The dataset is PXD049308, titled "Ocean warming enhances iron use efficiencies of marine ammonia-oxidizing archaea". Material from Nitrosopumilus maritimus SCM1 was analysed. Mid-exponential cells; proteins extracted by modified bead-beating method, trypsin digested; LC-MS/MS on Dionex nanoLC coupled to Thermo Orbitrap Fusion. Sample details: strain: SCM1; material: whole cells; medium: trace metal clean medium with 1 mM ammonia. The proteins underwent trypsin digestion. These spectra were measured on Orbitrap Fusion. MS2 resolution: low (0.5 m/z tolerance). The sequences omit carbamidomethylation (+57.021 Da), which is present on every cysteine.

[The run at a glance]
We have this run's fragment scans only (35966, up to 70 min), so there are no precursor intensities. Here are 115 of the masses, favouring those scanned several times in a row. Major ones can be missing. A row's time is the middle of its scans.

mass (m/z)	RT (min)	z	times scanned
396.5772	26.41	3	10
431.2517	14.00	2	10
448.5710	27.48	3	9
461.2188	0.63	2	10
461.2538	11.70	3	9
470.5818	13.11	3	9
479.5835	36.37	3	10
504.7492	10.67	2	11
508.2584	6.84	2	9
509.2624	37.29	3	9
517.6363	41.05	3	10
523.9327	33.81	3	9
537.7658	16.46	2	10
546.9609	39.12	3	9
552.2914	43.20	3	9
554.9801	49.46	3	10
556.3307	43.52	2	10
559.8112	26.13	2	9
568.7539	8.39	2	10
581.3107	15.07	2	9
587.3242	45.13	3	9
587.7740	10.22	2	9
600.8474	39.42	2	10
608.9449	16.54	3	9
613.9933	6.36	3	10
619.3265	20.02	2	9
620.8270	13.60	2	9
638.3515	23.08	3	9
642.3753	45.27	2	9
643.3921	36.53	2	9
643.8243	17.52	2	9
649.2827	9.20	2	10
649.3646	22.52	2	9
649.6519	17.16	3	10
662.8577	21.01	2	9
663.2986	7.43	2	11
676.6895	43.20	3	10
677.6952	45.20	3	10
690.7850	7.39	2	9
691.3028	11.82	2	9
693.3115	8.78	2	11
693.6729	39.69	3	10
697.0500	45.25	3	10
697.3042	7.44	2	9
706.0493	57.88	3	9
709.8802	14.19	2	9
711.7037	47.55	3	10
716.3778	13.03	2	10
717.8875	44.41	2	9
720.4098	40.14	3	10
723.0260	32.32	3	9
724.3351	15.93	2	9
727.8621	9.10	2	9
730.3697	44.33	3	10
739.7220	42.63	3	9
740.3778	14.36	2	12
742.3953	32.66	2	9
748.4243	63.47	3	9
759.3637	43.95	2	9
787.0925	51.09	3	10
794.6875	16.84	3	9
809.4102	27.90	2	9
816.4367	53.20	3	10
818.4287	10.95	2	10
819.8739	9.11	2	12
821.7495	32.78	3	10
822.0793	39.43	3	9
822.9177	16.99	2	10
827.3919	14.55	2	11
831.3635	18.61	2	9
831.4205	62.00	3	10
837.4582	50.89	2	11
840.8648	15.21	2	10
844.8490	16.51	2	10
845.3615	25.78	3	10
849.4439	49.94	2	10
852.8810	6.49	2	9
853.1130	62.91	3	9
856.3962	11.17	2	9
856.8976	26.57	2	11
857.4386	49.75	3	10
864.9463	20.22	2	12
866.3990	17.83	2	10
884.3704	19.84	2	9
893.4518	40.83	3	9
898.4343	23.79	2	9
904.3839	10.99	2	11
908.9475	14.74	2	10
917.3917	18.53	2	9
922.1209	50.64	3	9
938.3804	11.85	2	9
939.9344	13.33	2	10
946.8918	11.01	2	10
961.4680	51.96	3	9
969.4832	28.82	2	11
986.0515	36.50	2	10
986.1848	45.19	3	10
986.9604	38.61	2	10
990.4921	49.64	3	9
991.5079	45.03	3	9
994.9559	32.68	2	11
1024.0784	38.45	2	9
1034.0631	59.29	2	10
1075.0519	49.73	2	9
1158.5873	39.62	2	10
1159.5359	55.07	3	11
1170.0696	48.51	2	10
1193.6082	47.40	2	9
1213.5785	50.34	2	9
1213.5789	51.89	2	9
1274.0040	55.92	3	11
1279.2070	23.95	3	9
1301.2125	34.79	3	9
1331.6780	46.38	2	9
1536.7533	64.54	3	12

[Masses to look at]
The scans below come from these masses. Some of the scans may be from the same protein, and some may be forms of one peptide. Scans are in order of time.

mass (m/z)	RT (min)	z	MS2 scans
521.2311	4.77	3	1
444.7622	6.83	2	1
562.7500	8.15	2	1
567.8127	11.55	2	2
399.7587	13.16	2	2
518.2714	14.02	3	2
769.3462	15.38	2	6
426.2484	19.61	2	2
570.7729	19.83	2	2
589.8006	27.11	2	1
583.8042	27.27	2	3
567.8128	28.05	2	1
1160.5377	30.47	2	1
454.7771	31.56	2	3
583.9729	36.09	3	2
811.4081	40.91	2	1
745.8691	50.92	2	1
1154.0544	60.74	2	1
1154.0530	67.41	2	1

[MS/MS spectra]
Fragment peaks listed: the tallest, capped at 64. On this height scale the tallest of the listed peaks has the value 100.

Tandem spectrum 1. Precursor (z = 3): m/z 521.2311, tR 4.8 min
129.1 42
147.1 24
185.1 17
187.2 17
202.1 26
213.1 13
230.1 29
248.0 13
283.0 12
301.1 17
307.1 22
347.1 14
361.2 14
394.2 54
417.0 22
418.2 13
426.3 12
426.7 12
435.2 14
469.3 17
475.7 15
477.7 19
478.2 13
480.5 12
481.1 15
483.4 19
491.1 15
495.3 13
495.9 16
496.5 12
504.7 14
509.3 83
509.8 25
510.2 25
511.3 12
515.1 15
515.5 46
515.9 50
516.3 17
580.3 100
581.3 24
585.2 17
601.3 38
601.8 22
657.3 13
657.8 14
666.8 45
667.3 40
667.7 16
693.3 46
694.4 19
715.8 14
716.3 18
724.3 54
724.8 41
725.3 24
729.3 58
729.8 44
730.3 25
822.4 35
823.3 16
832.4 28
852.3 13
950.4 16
Peak assignments: 580.3 -> y5, 509.3 -> y4, 724.3 -> y12^2, 394.2 -> y3, 515.5 -> precursor-H2O^3, 693.3 -> y6, 666.8 -> y11^2, 129.1 -> y1-H2O, 601.3 -> y10^2, 822.4 -> y7, 230.1 -> b2, 202.1 -> a2, 581.3 -> y5 iso1, 147.1 -> y1, 307.1 -> y2, 694.4 -> y6 iso1, 585.2 -> b10^2, 950.4 -> y8, 823.3 -> y7 iso1, 475.7 -> y8^2, 435.2 -> b7^2, 361.2 -> b3, 213.1 -> b2-NH3, 426.3 -> b7-H2O^2
Putative peptide: NDMNHKEIADSCK
P(correct): 99%
Source protein: ParB-like partition protein (Nmar_1331, A9A2I8)

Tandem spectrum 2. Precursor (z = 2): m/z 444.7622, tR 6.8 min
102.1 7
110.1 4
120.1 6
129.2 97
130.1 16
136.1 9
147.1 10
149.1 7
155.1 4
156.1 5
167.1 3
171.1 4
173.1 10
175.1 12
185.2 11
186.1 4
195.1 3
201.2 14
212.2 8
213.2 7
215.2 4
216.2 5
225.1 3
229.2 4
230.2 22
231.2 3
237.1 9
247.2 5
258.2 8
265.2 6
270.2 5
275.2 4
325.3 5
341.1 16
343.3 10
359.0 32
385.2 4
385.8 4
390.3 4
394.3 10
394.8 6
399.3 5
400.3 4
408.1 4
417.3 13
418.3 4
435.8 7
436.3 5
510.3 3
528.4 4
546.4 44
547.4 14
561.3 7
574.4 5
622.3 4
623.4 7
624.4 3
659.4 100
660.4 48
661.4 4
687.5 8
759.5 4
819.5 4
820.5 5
Peak assignments: 659.4 -> y5, 660.4 -> y5 iso1, 546.4 -> y4, 230.2 -> b2, 547.4 -> y4 iso1, 417.3 -> y3, 175.1 -> y1, 394.3 -> y6^2, 343.3 -> b3, 212.2 -> b2-H2O, 399.3 -> y3-H2O, 325.3 -> b3-H2O, 528.4 -> y4-H2O, 418.3 -> y3 iso1
Putative peptide: TKIEIER
P(correct): 99%
Source protein: SirA family protein (Nmar_0669, A9A476)

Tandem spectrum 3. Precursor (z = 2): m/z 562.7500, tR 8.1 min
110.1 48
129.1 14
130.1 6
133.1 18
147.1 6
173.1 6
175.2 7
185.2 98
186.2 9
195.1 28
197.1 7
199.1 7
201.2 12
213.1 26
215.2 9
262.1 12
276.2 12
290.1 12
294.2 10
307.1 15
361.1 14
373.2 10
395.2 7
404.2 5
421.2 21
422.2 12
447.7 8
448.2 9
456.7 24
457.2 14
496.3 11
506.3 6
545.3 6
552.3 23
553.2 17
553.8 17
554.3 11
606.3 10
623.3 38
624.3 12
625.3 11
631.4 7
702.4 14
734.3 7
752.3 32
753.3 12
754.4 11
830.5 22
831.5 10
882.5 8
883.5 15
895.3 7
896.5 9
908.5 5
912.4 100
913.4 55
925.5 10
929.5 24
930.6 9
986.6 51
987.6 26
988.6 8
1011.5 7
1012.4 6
Peak assignments: 912.4 -> y7, 185.2 -> a2, 913.4 -> y7 iso1, 623.3 -> y5, 752.3 -> y6, 213.1 -> b2, 456.7 -> y7^2, 552.3 -> y4, 421.2 -> y3, 553.8 -> precursor-H2O^2, 307.1 -> y2, 129.1 -> y1-H2O, 290.1 -> y2-NH3, 753.3 -> y6 iso1, 624.3 -> y5 iso1, 373.2 -> b3, 606.3 -> y5-NH3, 734.3 -> y6-H2O, 895.3 -> y7-NH3, 1011.5 -> y8, 147.1 -> y1, 506.3 -> y8^2, 545.3 -> a5, 404.2 -> y3-NH3
Putative peptide: LVCEAMNCK
P(correct): 99%
Source protein: 1-(5-phosphoribosyl)-5-amino-4-imidazole-carboxylate (AIR) carboxylase (Nmar_0337, A9A449)

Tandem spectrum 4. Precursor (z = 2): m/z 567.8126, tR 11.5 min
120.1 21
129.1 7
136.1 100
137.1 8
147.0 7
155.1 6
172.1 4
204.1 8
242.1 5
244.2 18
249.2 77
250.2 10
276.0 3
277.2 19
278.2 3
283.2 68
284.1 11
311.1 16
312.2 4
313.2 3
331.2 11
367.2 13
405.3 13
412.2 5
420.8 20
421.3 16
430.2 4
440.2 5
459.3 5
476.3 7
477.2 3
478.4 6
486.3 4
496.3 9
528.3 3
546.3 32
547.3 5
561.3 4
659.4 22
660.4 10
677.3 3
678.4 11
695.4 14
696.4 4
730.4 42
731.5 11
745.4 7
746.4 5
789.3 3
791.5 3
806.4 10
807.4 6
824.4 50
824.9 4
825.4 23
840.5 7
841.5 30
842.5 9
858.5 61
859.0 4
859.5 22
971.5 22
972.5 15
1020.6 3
Peak assignments: 249.2 -> a2, 858.5 -> y8, 730.4 -> y7, 546.3 -> y5, 841.5 -> y8-NH3, 659.4 -> y6, 971.5 -> y9 or b9-NH3, 420.8 -> y8-H2O^2, 277.2 -> b2, 244.2 -> y2, 405.3 -> b3, 331.2 -> y3, 731.5 -> y7 iso1, 660.4 -> y6 iso1, 842.5 -> y8-NH3 iso1, 476.3 -> b4, 129.1 -> y1-H2O, 147.0 -> y1, 840.5 -> y8-H2O, 547.3 -> y5 iso1, 486.3 -> y9^2, 528.3 -> y5-H2O, 477.2 -> b4 iso1
Putative peptide: YIQALSQSPK
P(correct): 99%
Source protein: ParB-like partition protein (Nmar_1331, A9A2I8)

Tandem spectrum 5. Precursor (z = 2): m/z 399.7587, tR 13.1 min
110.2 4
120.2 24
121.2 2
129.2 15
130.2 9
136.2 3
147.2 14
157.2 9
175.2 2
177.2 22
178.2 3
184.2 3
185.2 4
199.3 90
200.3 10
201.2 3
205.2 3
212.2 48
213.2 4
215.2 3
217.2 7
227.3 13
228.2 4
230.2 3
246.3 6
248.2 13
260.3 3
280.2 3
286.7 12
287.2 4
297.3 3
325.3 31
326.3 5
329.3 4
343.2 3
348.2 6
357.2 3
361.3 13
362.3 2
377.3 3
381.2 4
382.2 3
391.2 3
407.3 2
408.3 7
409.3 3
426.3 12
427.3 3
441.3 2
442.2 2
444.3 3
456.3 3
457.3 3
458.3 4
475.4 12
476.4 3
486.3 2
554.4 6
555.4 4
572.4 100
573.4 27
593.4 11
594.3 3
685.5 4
Peak assignments: 572.4 -> y5, 199.3 -> a2, 573.4 -> y5 iso1, 129.2 -> y1-H2O, 147.2 -> y1, 227.3 -> b2, 248.2 -> y2, 361.3 -> y3, 286.7 -> y5^2, 475.4 -> y4, 554.4 -> y5-H2O, 458.3 -> y4-NH3, 685.5 -> y6, 476.4 -> y4 iso1, 230.2 -> y2-H2O, 362.3 -> y3 iso1
Putative peptide: IIPNITK
P(correct): 99%
Source protein: ParB-like partition protein (Nmar_1331, A9A2I8)

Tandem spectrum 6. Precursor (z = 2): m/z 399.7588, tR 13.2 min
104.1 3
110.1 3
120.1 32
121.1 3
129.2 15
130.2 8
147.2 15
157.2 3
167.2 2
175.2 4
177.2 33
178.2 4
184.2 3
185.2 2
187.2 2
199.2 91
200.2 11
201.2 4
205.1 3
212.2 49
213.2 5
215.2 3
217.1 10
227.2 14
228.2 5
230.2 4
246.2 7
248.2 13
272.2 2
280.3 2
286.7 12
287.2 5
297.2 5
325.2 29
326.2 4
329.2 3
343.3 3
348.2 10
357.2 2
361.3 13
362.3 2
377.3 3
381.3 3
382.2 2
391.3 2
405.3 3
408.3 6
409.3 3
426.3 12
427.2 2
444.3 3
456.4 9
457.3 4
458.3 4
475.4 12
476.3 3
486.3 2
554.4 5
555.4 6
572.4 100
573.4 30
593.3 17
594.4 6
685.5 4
Same precursor as scan 5 and at about the same time. Shared peaks include scan 5's b2, y1, y2, y3, y4, y5, y5^2 and y6.
Peak assignments: 572.4 -> y5, 199.2 -> a2, 573.4 -> y5 iso1, 129.2 -> y1-H2O, 147.2 -> y1, 227.2 -> b2, 361.3 -> y3, 248.2 -> y2, 286.7 -> y5^2, 475.4 -> y4, 555.4 -> y5-NH3, 554.4 -> y5-H2O, 685.5 -> y6, 230.2 -> y2-H2O, 476.3 -> y4 iso1, 362.3 -> y3 iso1
Putative peptide: IIPNITK
P(correct): 99%
Source protein: ParB-like partition protein (Nmar_1331, A9A2I8)

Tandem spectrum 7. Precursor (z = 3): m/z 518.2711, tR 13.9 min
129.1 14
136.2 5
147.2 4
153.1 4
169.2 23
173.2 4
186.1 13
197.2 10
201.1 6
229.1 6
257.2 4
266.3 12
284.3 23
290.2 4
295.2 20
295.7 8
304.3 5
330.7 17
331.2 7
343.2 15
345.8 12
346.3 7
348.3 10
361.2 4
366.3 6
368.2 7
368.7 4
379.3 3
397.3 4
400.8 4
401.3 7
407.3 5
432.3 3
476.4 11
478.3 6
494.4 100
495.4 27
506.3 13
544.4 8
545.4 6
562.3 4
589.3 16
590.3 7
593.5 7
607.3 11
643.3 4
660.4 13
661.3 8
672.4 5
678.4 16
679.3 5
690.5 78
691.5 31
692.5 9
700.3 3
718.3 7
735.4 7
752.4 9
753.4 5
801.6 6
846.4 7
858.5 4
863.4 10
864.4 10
Peak assignments: 494.4 -> y4, 690.5 -> y6, 691.5 -> y6 iso1, 495.4 -> y4 iso1, 284.3 -> y2, 678.4 -> b6, 589.3 -> b5-H2O, 343.2 -> b3, 129.1 -> y1-H2O, 506.3 -> b4, 660.4 -> b6-H2O, 345.8 -> y6^2, 266.3 -> y2-H2O, 476.4 -> y4-H2O, 607.3 -> b5, 863.4 -> b8, 735.4 -> b7, 368.2 -> b7^2, 593.5 -> y5, 718.3 -> b7-NH3, 846.4 -> b8-NH3, 478.3 -> a4, 201.1 -> a2, 229.1 -> b2, 136.2 -> immonium Y, 679.3 -> b6 iso1, 397.3 -> y3, 147.2 -> y1, 858.5 -> y8-NH3, 379.3 -> y3-H2O, 432.3 -> b8^2
Putative peptide: PMNYTAGQPVPLHK
P(correct): 99%
Source protein: 4Fe-4S ferredoxin iron-sulfur binding domain protein (Nmar_1537, A9A4X9)

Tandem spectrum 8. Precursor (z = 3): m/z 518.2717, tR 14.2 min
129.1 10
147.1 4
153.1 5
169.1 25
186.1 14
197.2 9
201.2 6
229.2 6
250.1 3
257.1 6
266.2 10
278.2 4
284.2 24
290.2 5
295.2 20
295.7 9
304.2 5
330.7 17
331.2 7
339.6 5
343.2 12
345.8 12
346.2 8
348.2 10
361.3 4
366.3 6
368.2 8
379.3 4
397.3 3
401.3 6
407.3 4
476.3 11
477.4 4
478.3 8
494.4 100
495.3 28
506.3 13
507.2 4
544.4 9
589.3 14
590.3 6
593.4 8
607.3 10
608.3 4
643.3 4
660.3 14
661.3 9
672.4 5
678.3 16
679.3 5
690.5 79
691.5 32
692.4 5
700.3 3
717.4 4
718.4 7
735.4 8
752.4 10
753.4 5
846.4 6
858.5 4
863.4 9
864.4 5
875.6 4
The same precursor as scan 7 and at about the same time. Recurring here: scan 7's b8, y1, y2, y3, y4, y5, y6 and y6^2.
Peak assignments: 494.4 -> y4, 690.5 -> y6, 691.5 -> y6 iso1, 495.3 -> y4 iso1, 284.2 -> y2, 678.3 -> b6, 660.3 -> b6-H2O, 589.3 -> b5-H2O, 506.3 -> b4, 343.2 -> b3, 345.8 -> y6^2, 476.3 -> y4-H2O, 607.3 -> b5, 266.2 -> y2-H2O, 129.1 -> y1-H2O, 863.4 -> b8, 478.3 -> a4, 368.2 -> b7^2, 593.4 -> y5, 735.4 -> b7, 718.4 -> b7-NH3, 201.2 -> a2, 846.4 -> b8-NH3, 229.2 -> b2, 679.3 -> b6 iso1, 672.4 -> y6-H2O, 864.4 -> b8 iso1, 379.3 -> y3-H2O, 507.2 -> b4 iso1, 875.6 -> y8, 717.4 -> b7-H2O, 608.3 -> b5 iso1, 147.1 -> y1, 858.5 -> y8-NH3, 397.3 -> y3
Putative peptide: PMNYTAGQPVPLHK
P(correct): 99%
Source protein: 4Fe-4S ferredoxin iron-sulfur binding domain protein (Nmar_1537, A9A4X9)

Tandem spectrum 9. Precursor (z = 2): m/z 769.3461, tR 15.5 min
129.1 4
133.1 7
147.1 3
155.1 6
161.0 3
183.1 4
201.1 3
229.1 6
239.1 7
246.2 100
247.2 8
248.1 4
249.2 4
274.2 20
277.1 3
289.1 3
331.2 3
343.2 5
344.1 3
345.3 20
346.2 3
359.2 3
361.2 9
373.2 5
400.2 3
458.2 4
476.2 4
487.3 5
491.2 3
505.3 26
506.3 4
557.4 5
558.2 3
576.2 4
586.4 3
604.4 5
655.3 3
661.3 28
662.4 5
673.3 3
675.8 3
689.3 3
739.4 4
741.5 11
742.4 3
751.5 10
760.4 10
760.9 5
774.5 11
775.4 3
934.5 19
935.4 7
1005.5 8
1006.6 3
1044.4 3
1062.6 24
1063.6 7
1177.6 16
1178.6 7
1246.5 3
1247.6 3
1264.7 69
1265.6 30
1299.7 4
Peak assignments: 246.2 -> a2, 1264.7 -> y12, 1265.6 -> y12 iso1, 661.3 -> y6, 505.3 -> y4, 1062.6 -> y10, 274.2 -> b2, 345.3 -> y3, 934.5 -> y8 or b9, 1177.6 -> y11, 774.5 -> y7, 760.4 -> precursor-H2O^2, 361.2 -> b3, 1063.6 -> y10 iso1, 1178.6 -> y11 iso1, 133.1 -> a1, 662.4 -> y6 iso1, 343.2 -> b3-H2O, 487.3 -> y4-H2O, 506.3 -> y4 iso1, 476.2 -> b4, 129.1 -> y1-H2O, 576.2 -> a6, 458.2 -> b4-H2O, 147.1 -> y1, 1246.5 -> y12-H2O, 775.4 -> y7 iso1
Putative peptide: CISDGACIGVCPTK
P(correct): 99%
Source protein: 4Fe-4S ferredoxin iron-sulfur binding domain protein (Nmar_1537, A9A4X9)

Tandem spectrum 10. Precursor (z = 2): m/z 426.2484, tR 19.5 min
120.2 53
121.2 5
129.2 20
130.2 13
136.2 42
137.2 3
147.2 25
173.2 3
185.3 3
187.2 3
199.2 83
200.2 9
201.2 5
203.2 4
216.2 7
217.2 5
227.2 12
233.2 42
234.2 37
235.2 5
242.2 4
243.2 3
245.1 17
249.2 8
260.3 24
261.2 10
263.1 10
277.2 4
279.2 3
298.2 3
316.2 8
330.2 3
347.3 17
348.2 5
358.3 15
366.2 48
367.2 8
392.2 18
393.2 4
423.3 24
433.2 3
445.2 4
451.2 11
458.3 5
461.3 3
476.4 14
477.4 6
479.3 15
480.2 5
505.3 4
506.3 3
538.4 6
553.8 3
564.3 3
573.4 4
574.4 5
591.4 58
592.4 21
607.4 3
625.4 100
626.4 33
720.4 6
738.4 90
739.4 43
Peak assignments: 625.4 -> y5, 738.4 -> y6, 199.2 -> a2, 739.4 -> y6 iso1, 136.2 -> immonium Y, 626.4 -> y5 iso1, 147.2 -> y1, 423.3 -> y3, 260.3 -> y2, 592.4 -> b5, 129.2 -> y1-H2O, 227.2 -> b2, 538.4 -> y4, 720.4 -> y6-H2O, 574.4 -> b5-H2O, 242.2 -> y2-H2O, 564.3 -> a5, 607.4 -> y5-H2O
Putative peptide: IISDYLK
P(correct): 99%
Source protein: ParB-like partition protein (Nmar_1331, A9A2I8)

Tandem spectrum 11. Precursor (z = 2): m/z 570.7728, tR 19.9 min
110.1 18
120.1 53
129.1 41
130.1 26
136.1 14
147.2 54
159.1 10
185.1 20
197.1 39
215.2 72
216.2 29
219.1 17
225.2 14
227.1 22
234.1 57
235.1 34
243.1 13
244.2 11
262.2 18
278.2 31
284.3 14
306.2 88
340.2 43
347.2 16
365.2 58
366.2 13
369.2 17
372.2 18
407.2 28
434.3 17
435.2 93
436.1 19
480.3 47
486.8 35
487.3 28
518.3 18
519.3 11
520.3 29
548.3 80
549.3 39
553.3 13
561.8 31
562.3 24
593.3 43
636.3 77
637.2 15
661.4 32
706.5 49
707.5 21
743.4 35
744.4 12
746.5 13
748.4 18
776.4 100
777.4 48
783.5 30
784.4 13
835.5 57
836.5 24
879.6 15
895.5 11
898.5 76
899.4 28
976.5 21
Peak assignments: 776.4 -> b7, 435.2 -> b4, 306.2 -> b3, 548.3 -> b5, 365.2 -> y3, 234.1 -> y2, 835.5 -> y7, 147.2 -> y1, 706.5 -> y6, 777.4 -> b7 iso1, 480.3 -> y4, 593.3 -> y5, 129.1 -> y1-H2O, 486.8 -> y8^2, 661.4 -> b6, 561.8 -> precursor-H2O^2, 278.2 -> a3, 520.3 -> a5, 407.2 -> a4, 836.5 -> y7 iso1, 976.5 -> b9-H2O, 707.5 -> y6 iso1, 436.1 -> b4 iso1, 748.4 -> a7, 110.1 -> immonium H, 347.2 -> y3-H2O, 366.2 -> y3 iso1
Putative peptide: [Gln->pyro-Glu]-QGHELLDMSK
P(correct): 99%
Source protein: SirA family protein (Nmar_0669, A9A476)

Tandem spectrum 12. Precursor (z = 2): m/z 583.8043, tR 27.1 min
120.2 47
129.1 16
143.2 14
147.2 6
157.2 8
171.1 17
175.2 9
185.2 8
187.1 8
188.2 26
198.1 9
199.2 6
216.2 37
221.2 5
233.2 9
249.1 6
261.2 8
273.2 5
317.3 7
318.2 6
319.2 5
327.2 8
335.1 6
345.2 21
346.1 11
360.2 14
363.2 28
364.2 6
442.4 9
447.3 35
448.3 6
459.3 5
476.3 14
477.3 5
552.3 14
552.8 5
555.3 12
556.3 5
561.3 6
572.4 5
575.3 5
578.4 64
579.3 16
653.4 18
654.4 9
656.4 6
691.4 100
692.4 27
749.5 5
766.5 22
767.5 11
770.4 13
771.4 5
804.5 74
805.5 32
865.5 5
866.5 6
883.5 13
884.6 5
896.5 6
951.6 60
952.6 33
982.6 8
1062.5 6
Peak assignments: 691.4 -> y6, 804.5 -> y7, 578.4 -> y5, 951.6 -> y8, 120.2 -> immonium F, 216.2 -> b2, 447.3 -> y4, 952.6 -> y8 iso1, 805.5 -> y7 iso1, 363.2 -> b3, 692.4 -> y6 iso1, 188.2 -> a2, 345.2 -> b3-H2O, 579.3 -> y5 iso1, 476.3 -> b4, 360.2 -> y3, 198.1 -> b2-H2O, 175.2 -> y1, 157.2 -> y1-H2O, 364.2 -> b3 iso1, 561.3 -> y5-NH3, 335.1 -> a3, 477.3 -> b4 iso1, 459.3 -> b4-NH3, 572.4 -> b5-NH3
Putative peptide: NTFLLMSGQR
P(correct): 99%
Source protein: ParB-like partition protein (Nmar_1331, A9A2I8)

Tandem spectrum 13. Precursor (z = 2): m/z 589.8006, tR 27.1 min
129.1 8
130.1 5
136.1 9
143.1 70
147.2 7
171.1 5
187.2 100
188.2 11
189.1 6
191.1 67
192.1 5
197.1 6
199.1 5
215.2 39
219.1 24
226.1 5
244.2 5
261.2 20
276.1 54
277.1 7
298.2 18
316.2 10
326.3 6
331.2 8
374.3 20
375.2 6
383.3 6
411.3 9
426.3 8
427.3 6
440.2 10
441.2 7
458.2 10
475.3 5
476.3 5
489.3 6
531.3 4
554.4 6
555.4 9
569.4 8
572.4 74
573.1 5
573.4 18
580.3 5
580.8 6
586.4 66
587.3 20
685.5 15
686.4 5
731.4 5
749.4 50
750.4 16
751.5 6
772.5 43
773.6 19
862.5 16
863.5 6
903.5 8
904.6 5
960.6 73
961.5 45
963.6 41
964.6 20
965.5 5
Peak assignments: 572.4 -> y5, 960.6 -> y9, 191.1 -> a2, 276.1 -> b3, 961.5 -> y9 iso1, 772.5 -> y7, 219.1 -> b2, 261.2 -> y2, 374.3 -> y3, 773.6 -> y7 iso1, 685.5 -> y6, 555.4 -> y5-NH3, 903.5 -> y8, 129.1 -> y1-H2O, 147.2 -> y1, 580.8 -> precursor-H2O^2, 375.2 -> y3 iso1, 554.4 -> y5-H2O, 904.6 -> y8 iso1, 476.3 -> b5-H2O, 244.2 -> y2-NH3, 475.3 -> y4
Putative peptide: SMGMSLPTLNK
P(correct): 99%
Source protein: ParB-like partition protein (Nmar_1331, A9A2I8)

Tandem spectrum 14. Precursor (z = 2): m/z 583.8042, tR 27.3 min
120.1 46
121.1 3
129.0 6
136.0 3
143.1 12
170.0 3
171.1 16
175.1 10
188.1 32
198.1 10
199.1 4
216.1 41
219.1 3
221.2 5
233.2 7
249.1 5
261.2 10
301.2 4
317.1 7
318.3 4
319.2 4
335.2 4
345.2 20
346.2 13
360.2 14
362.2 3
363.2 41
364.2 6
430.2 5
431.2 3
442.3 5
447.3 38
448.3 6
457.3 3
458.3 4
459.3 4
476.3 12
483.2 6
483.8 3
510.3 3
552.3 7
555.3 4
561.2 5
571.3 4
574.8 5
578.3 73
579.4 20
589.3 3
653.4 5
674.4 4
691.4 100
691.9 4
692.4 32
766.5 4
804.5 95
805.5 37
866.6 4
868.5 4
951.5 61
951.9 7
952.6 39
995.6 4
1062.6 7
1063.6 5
Same precursor as scan 12 and at about the same time. The peaks in common include scan 12's b3, y1, y3, y4, y5, y6, y7 and y8.
Peak assignments: 691.4 -> y6, 804.5 -> y7, 578.3 -> y5, 951.5 -> y8, 120.1 -> immonium F, 216.1 -> b2, 363.2 -> b3, 447.3 -> y4, 805.5 -> y7 iso1, 188.1 -> a2, 345.2 -> b3-H2O, 579.4 -> y5 iso1, 360.2 -> y3, 476.3 -> b4 or y8^2, 175.1 -> y1, 198.1 -> b2-H2O, 364.2 -> b3 iso1, 574.8 -> precursor-H2O^2, 430.2 -> y4-NH3, 561.2 -> y5-NH3, 674.4 -> y6-NH3, 571.3 -> b5-H2O, 459.3 -> b4-NH3, 335.2 -> a3, 458.3 -> b4-H2O, 589.3 -> b5
Putative peptide: NTFLLMSGQR
P(correct): 99%
Source protein: ParB-like partition protein (Nmar_1331, A9A2I8)

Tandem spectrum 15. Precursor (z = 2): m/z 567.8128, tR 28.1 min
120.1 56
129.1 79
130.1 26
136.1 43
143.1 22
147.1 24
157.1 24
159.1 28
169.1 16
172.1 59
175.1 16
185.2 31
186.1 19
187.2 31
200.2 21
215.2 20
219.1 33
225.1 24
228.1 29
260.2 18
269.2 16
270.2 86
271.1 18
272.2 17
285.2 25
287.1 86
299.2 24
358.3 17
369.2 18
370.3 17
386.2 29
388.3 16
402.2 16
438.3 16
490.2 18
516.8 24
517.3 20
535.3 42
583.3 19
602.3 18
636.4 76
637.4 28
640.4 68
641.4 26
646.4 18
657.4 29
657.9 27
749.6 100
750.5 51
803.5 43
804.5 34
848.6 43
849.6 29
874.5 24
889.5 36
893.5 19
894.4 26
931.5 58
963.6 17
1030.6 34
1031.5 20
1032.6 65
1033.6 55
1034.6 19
Peak assignments: 749.6 -> y6, 287.1 -> b3, 270.2 -> b3-NH3, 129.1 -> y1-H2O, 636.4 -> y5, 172.1 -> b2, 120.1 -> immonium F, 750.5 -> y6 iso1, 848.6 -> y7, 535.3 -> y4, 386.2 -> b4, 849.6 -> y7 iso1, 637.4 -> y5 iso1, 147.1 -> y1, 583.3 -> b6-NH3, 369.2 -> b4-NH3, 260.2 -> y2, 963.6 -> y8, 358.3 -> a4, 269.2 -> b3-H2O, 388.3 -> y3
Putative peptide: NGDVITFQIK
P(correct): 99%
Source protein: SirA family protein (Nmar_0669, A9A476)

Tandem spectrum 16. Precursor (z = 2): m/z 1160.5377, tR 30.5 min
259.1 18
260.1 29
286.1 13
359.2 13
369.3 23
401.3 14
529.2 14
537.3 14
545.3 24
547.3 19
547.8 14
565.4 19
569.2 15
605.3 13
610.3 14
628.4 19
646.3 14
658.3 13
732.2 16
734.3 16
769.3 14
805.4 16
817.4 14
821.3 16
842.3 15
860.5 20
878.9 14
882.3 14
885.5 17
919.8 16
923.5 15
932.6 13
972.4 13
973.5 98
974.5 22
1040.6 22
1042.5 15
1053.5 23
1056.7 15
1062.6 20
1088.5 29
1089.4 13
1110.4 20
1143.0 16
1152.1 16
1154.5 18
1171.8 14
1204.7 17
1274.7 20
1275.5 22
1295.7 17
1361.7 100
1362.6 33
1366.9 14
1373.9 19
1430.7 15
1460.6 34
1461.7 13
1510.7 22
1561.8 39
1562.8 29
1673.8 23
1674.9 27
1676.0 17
Peak assignments: 1361.7 -> y13, 973.5 -> y9, 1561.8 -> y15, 1460.6 -> y14, 1362.6 -> y13 iso1, 1088.5 -> y10, 260.1 -> b2, 1562.8 -> y15 iso1, 1674.9 -> y16, 545.3 -> b5, 974.5 -> y9 iso1, 860.5 -> b8, 1274.7 -> y12, 628.4 -> b6-H2O, 1204.7 -> a12, 1676.0 -> y16 iso1, 734.3 -> y6, 805.4 -> y7, 646.3 -> b6, 1089.4 -> y10 iso1, 1461.7 -> y14 iso1, 359.2 -> b3, 605.3 -> y5
Putative peptide: MQVGETLTVSADDPAAEDDISR
P(correct): 99%
Source protein: SirA family protein (Nmar_0669, A9A476)

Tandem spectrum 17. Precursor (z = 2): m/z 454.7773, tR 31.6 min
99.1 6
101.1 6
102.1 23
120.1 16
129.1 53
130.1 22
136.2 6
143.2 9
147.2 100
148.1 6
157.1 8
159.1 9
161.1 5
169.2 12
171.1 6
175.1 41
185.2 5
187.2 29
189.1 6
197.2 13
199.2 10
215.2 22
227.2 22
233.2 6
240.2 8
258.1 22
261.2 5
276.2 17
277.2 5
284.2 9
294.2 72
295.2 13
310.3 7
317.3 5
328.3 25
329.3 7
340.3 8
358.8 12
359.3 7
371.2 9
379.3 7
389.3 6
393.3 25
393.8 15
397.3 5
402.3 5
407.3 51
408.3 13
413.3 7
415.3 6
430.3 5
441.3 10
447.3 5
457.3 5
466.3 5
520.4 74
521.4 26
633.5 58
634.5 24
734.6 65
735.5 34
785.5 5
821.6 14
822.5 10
Peak assignments: 147.2 -> y1 or a2, 520.4 -> y4, 294.2 -> y2, 734.6 -> y6, 633.5 -> y5, 129.1 -> y1-H2O, 407.3 -> y3, 175.1 -> b2, 735.5 -> y6 iso1, 521.4 -> y4 iso1, 634.5 -> y5 iso1, 258.1 -> b3-H2O, 276.2 -> b3, 120.1 -> immonium F, 821.6 -> y7, 408.3 -> y3 iso1, 371.2 -> b4-H2O, 157.1 -> b2-H2O, 317.3 -> y5^2
Putative peptide: SSTLLLFK
P(correct): 99%
Source protein: 1-(5-phosphoribosyl)-5-amino-4-imidazole-carboxylate (AIR) carboxylase (Nmar_0337, A9A449)

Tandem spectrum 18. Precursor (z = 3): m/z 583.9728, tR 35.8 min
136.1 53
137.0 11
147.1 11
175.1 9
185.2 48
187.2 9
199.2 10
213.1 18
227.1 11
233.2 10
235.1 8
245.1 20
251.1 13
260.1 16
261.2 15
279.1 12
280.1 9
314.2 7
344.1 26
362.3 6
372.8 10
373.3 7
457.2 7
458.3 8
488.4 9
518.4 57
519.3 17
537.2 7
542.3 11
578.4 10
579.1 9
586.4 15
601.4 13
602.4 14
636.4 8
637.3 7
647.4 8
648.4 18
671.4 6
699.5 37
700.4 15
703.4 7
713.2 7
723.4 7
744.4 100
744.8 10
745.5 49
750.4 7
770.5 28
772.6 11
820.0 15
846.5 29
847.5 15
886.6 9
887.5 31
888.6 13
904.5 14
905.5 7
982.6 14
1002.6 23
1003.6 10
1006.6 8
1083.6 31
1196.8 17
Peak assignments: 744.4 -> y6, 518.4 -> y4, 699.5 -> b7, 846.5 -> b8, 519.3 -> y4 iso1, 586.4 -> b6, 847.5 -> b8 iso1, 700.4 -> b7 iso1, 904.5 -> y7, 602.4 -> y10-H2O^2, 372.8 -> y6^2, 578.4 -> precursor-H2O^3, 175.1 -> y1, 1006.6 -> b9, 647.4 -> y5, 905.5 -> y7 iso1, 671.4 -> a7
Putative peptide: KLDATGLFCPEPVFR
P(correct): 99%
Source protein: SirA family protein (Nmar_0669, A9A476)

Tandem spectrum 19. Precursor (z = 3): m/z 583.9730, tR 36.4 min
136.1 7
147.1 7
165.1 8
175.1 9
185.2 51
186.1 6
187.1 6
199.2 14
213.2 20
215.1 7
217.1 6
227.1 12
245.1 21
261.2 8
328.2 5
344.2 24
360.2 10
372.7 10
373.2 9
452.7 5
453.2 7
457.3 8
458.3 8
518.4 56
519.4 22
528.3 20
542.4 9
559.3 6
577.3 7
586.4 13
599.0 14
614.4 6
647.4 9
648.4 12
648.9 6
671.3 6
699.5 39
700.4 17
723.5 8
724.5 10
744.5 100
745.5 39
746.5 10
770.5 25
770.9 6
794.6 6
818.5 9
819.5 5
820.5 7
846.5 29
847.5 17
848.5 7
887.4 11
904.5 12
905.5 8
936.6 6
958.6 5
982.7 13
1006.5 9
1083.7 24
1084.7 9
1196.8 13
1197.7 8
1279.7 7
Same precursor as scan 18. The peaks in common include that scan's b8, b9, y1, y4, y5, y6, y6^2 and y7.
Peak assignments: 744.5 -> y6, 518.4 -> y4, 745.5 -> y6 iso1, 699.5 -> b7, 846.5 -> b8, 519.4 -> y4 iso1, 700.4 -> b7 iso1, 847.5 -> b8 iso1, 586.4 -> b6, 904.5 -> y7, 887.4 -> y7-NH3, 372.7 -> y6^2, 647.4 -> y5, 1006.5 -> b9, 175.1 -> y1, 905.5 -> y7 iso1, 452.7 -> y7^2
Putative peptide: KLDATGLFCPEPVFR
P(correct): 99%
Source protein: SirA family protein (Nmar_0669, A9A476)

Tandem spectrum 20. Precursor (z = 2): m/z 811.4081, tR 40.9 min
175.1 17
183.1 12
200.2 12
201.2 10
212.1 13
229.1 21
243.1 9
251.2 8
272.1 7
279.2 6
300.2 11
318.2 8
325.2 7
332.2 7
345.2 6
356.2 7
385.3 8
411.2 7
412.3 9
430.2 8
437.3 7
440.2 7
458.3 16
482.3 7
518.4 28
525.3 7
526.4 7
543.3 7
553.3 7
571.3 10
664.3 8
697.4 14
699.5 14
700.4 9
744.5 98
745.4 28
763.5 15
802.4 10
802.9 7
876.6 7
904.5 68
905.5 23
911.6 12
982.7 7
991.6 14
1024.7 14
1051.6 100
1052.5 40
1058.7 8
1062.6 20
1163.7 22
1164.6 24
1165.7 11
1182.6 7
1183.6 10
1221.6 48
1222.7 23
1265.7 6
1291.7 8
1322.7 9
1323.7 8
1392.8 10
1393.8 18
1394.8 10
Against scan 18, this peptide measures about 128.09 Da lighter. Recurring here: scan 18's y1, y4, y6 and y7. Moved by the same mass: scan 18's b6 to 458.3 (b5 here), b7 to 571.3 (b6 here).
Peak assignments: 1051.6 -> y8, 744.5 -> y6, 904.5 -> y7, 1221.6 -> y10, 1052.5 -> y8 iso1, 518.4 -> y4, 745.4 -> y6 iso1, 1164.6 -> y9, 905.5 -> y7 iso1, 1222.7 -> y10 iso1, 229.1 -> b2, 1393.8 -> y12, 175.1 -> y1, 458.3 -> b5, 697.4 -> y12^2, 212.1 -> b2-NH3, 300.2 -> b3, 1165.7 -> y9 iso1, 1183.6 -> b11-H2O, 571.3 -> b6, 802.4 -> precursor-H2O^2, 1394.8 -> y12 iso1, 1322.7 -> y11, 1323.7 -> y11 iso1, 430.2 -> a5, 553.3 -> b6-H2O, 440.2 -> b5-H2O, 272.1 -> a3, 543.3 -> a6
Putative peptide: LDATGLFCPEPVFR
P(correct): 99%
Source protein: SirA family protein (Nmar_0669, A9A476)

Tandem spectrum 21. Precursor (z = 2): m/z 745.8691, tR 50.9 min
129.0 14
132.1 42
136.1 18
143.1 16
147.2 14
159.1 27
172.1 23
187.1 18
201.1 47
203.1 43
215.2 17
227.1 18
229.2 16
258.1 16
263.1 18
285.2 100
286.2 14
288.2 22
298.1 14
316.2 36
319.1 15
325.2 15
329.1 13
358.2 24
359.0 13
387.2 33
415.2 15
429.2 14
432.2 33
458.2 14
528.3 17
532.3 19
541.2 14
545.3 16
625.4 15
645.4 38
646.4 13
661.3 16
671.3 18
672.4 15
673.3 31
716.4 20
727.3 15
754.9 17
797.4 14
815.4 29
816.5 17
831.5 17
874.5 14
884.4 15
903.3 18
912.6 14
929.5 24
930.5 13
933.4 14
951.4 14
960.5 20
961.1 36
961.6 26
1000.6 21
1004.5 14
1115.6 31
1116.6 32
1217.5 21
Peak assignments: 285.2 -> b3, 203.1 -> y2, 132.1 -> y1, 432.2 -> b4, 159.1 -> immonium W, 172.1 -> b2, 1217.5 -> b11, 716.4 -> b7, 528.3 -> b5-NH3, 545.3 -> b5, 884.4 -> b8-H2O, 415.2 -> b4-NH3
Putative peptide: NGIFINGWAEDAAL
P(correct): 99%
Source protein: 4Fe-4S ferredoxin iron-sulfur binding domain protein (Nmar_1537, A9A4X9)

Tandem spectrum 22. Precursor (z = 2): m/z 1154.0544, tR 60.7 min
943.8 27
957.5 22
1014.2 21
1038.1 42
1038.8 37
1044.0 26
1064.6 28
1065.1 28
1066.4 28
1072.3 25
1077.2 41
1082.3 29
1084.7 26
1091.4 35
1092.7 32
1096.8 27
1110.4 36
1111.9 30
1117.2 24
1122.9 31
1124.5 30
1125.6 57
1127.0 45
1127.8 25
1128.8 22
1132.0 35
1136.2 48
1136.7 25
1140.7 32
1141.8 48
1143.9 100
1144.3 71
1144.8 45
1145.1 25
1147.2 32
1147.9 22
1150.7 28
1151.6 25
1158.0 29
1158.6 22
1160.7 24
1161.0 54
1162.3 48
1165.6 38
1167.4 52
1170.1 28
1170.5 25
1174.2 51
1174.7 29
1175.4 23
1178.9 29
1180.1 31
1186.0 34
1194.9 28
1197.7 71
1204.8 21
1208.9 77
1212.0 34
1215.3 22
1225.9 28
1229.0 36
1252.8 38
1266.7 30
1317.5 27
Peak assignments: 1158.6 -> b10-H2O
Putative peptide: CIGCALCVEICTTLGPDVLR
P(correct): 60%
Alternative assignments: none of these - 40%
Source protein: 4Fe-4S ferredoxin iron-sulfur binding domain protein (Nmar_1537, A9A4X9), if the peptide is right

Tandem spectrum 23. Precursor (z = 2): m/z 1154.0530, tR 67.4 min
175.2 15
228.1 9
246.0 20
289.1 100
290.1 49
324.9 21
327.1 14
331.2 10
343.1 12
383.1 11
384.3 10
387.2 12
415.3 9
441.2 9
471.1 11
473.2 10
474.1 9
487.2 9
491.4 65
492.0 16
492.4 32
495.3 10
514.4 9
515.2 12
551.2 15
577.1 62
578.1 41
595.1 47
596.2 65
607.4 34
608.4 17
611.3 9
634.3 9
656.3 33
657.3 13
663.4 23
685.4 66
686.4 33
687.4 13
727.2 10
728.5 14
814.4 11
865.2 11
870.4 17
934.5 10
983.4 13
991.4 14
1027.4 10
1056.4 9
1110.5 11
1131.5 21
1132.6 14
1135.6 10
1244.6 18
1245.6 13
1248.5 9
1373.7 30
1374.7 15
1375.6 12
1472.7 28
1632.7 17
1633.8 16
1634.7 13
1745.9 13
Peak assignments: 656.3 -> y6, 1373.7 -> y12, 1472.7 -> y13, 1131.5 -> y10, 246.0 -> a2, 1244.6 -> y11, 1632.7 -> y14, 870.4 -> y8, 1633.8 -> y14 iso1, 1374.7 -> y12 iso1, 175.2 -> y1, 1132.6 -> y10 iso1, 1745.9 -> y15, 1245.6 -> y11 iso1, 387.2 -> y3, 934.5 -> b8, 331.2 -> b3, 473.2 -> b4-H2O
Putative peptide: CIGCALCVEICTTLGPDVLR
P(correct): 99%
Source protein: 4Fe-4S ferredoxin iron-sulfur binding domain protein (Nmar_1537, A9A4X9)

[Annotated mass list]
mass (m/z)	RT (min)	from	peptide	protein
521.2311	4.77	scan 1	NDMNHKEIADSCK	ParB-like partition protein (A9A2I8)
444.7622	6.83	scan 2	TKIEIER	SirA family protein (A9A476)
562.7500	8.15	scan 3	LVCEAMNCK	1-(5-phosphoribosyl)-5-amino-4-imidazole-carboxylate (AIR) carboxylase (A9A449)
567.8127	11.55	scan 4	YIQALSQSPK	ParB-like partition protein (A9A2I8)
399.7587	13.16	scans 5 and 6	IIPNITK	ParB-like partition protein (A9A2I8)
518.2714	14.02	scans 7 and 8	PMNYTAGQPVPLHK	4Fe-4S ferredoxin iron-sulfur binding domain protein (A9A4X9)
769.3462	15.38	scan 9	CISDGACIGVCPTK	4Fe-4S ferredoxin iron-sulfur binding domain protein (A9A4X9)
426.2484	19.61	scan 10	IISDYLK	ParB-like partition protein (A9A2I8)
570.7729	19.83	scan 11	[Gln->pyro-Glu]-QGHELLDMSK	SirA family protein (A9A476)
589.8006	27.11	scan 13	SMGMSLPTLNK	ParB-like partition protein (A9A2I8)
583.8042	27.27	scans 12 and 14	NTFLLMSGQR	ParB-like partition protein (A9A2I8)
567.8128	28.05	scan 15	NGDVITFQIK	SirA family protein (A9A476)
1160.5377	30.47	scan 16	MQVGETLTVSADDPAAEDDISR	SirA family protein (A9A476)
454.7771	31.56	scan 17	SSTLLLFK	1-(5-phosphoribosyl)-5-amino-4-imidazole-carboxylate (AIR) carboxylase (A9A449)
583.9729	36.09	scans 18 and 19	KLDATGLFCPEPVFR	SirA family protein (A9A476)
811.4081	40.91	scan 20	LDATGLFCPEPVFR	SirA family protein (A9A476)
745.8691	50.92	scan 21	NGIFINGWAEDAAL	4Fe-4S ferredoxin iron-sulfur binding domain protein (A9A4X9)
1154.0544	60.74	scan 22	CIGCALCVEICTTLGPDVLR (uncertain)	4Fe-4S ferredoxin iron-sulfur binding domain protein (A9A4X9), if the peptide is right
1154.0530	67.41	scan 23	CIGCALCVEICTTLGPDVLR	4Fe-4S ferredoxin iron-sulfur binding domain protein (A9A4X9)

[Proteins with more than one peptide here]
- Scans 1, 4, 5, 6, 10, 12, 13 and 14: 6 peptides of ParB-like partition protein (Nmar_1331, A9A2I8). These scans cover residues 60-69, 110-122, 136-146, 176-182, 201-210 and 259-265 of its 269 residues.
- Scans 2, 11, 15, 16, 18, 19 and 20: 6 peptides of SirA family protein (Nmar_0669, A9A476). These scans cover residues 8-51 and 56-75 of its 78 residues.
- Scans 3 and 17: 2 peptides of 1-(5-phosphoribosyl)-5-amino-4-imidazole-carboxylate (AIR) carboxylase (Nmar_0337, A9A449). These scans cover residues 106-113 and 141-149 of its 258 residues.
- Scans 7, 8, 9, 21 and 23: 4 peptides of 4Fe-4S ferredoxin iron-sulfur binding domain protein (Nmar_1537, A9A4X9). These scans cover residues 14-33, 53-66 and 73-100 of its 100 residues. Scan 22 may belong here too.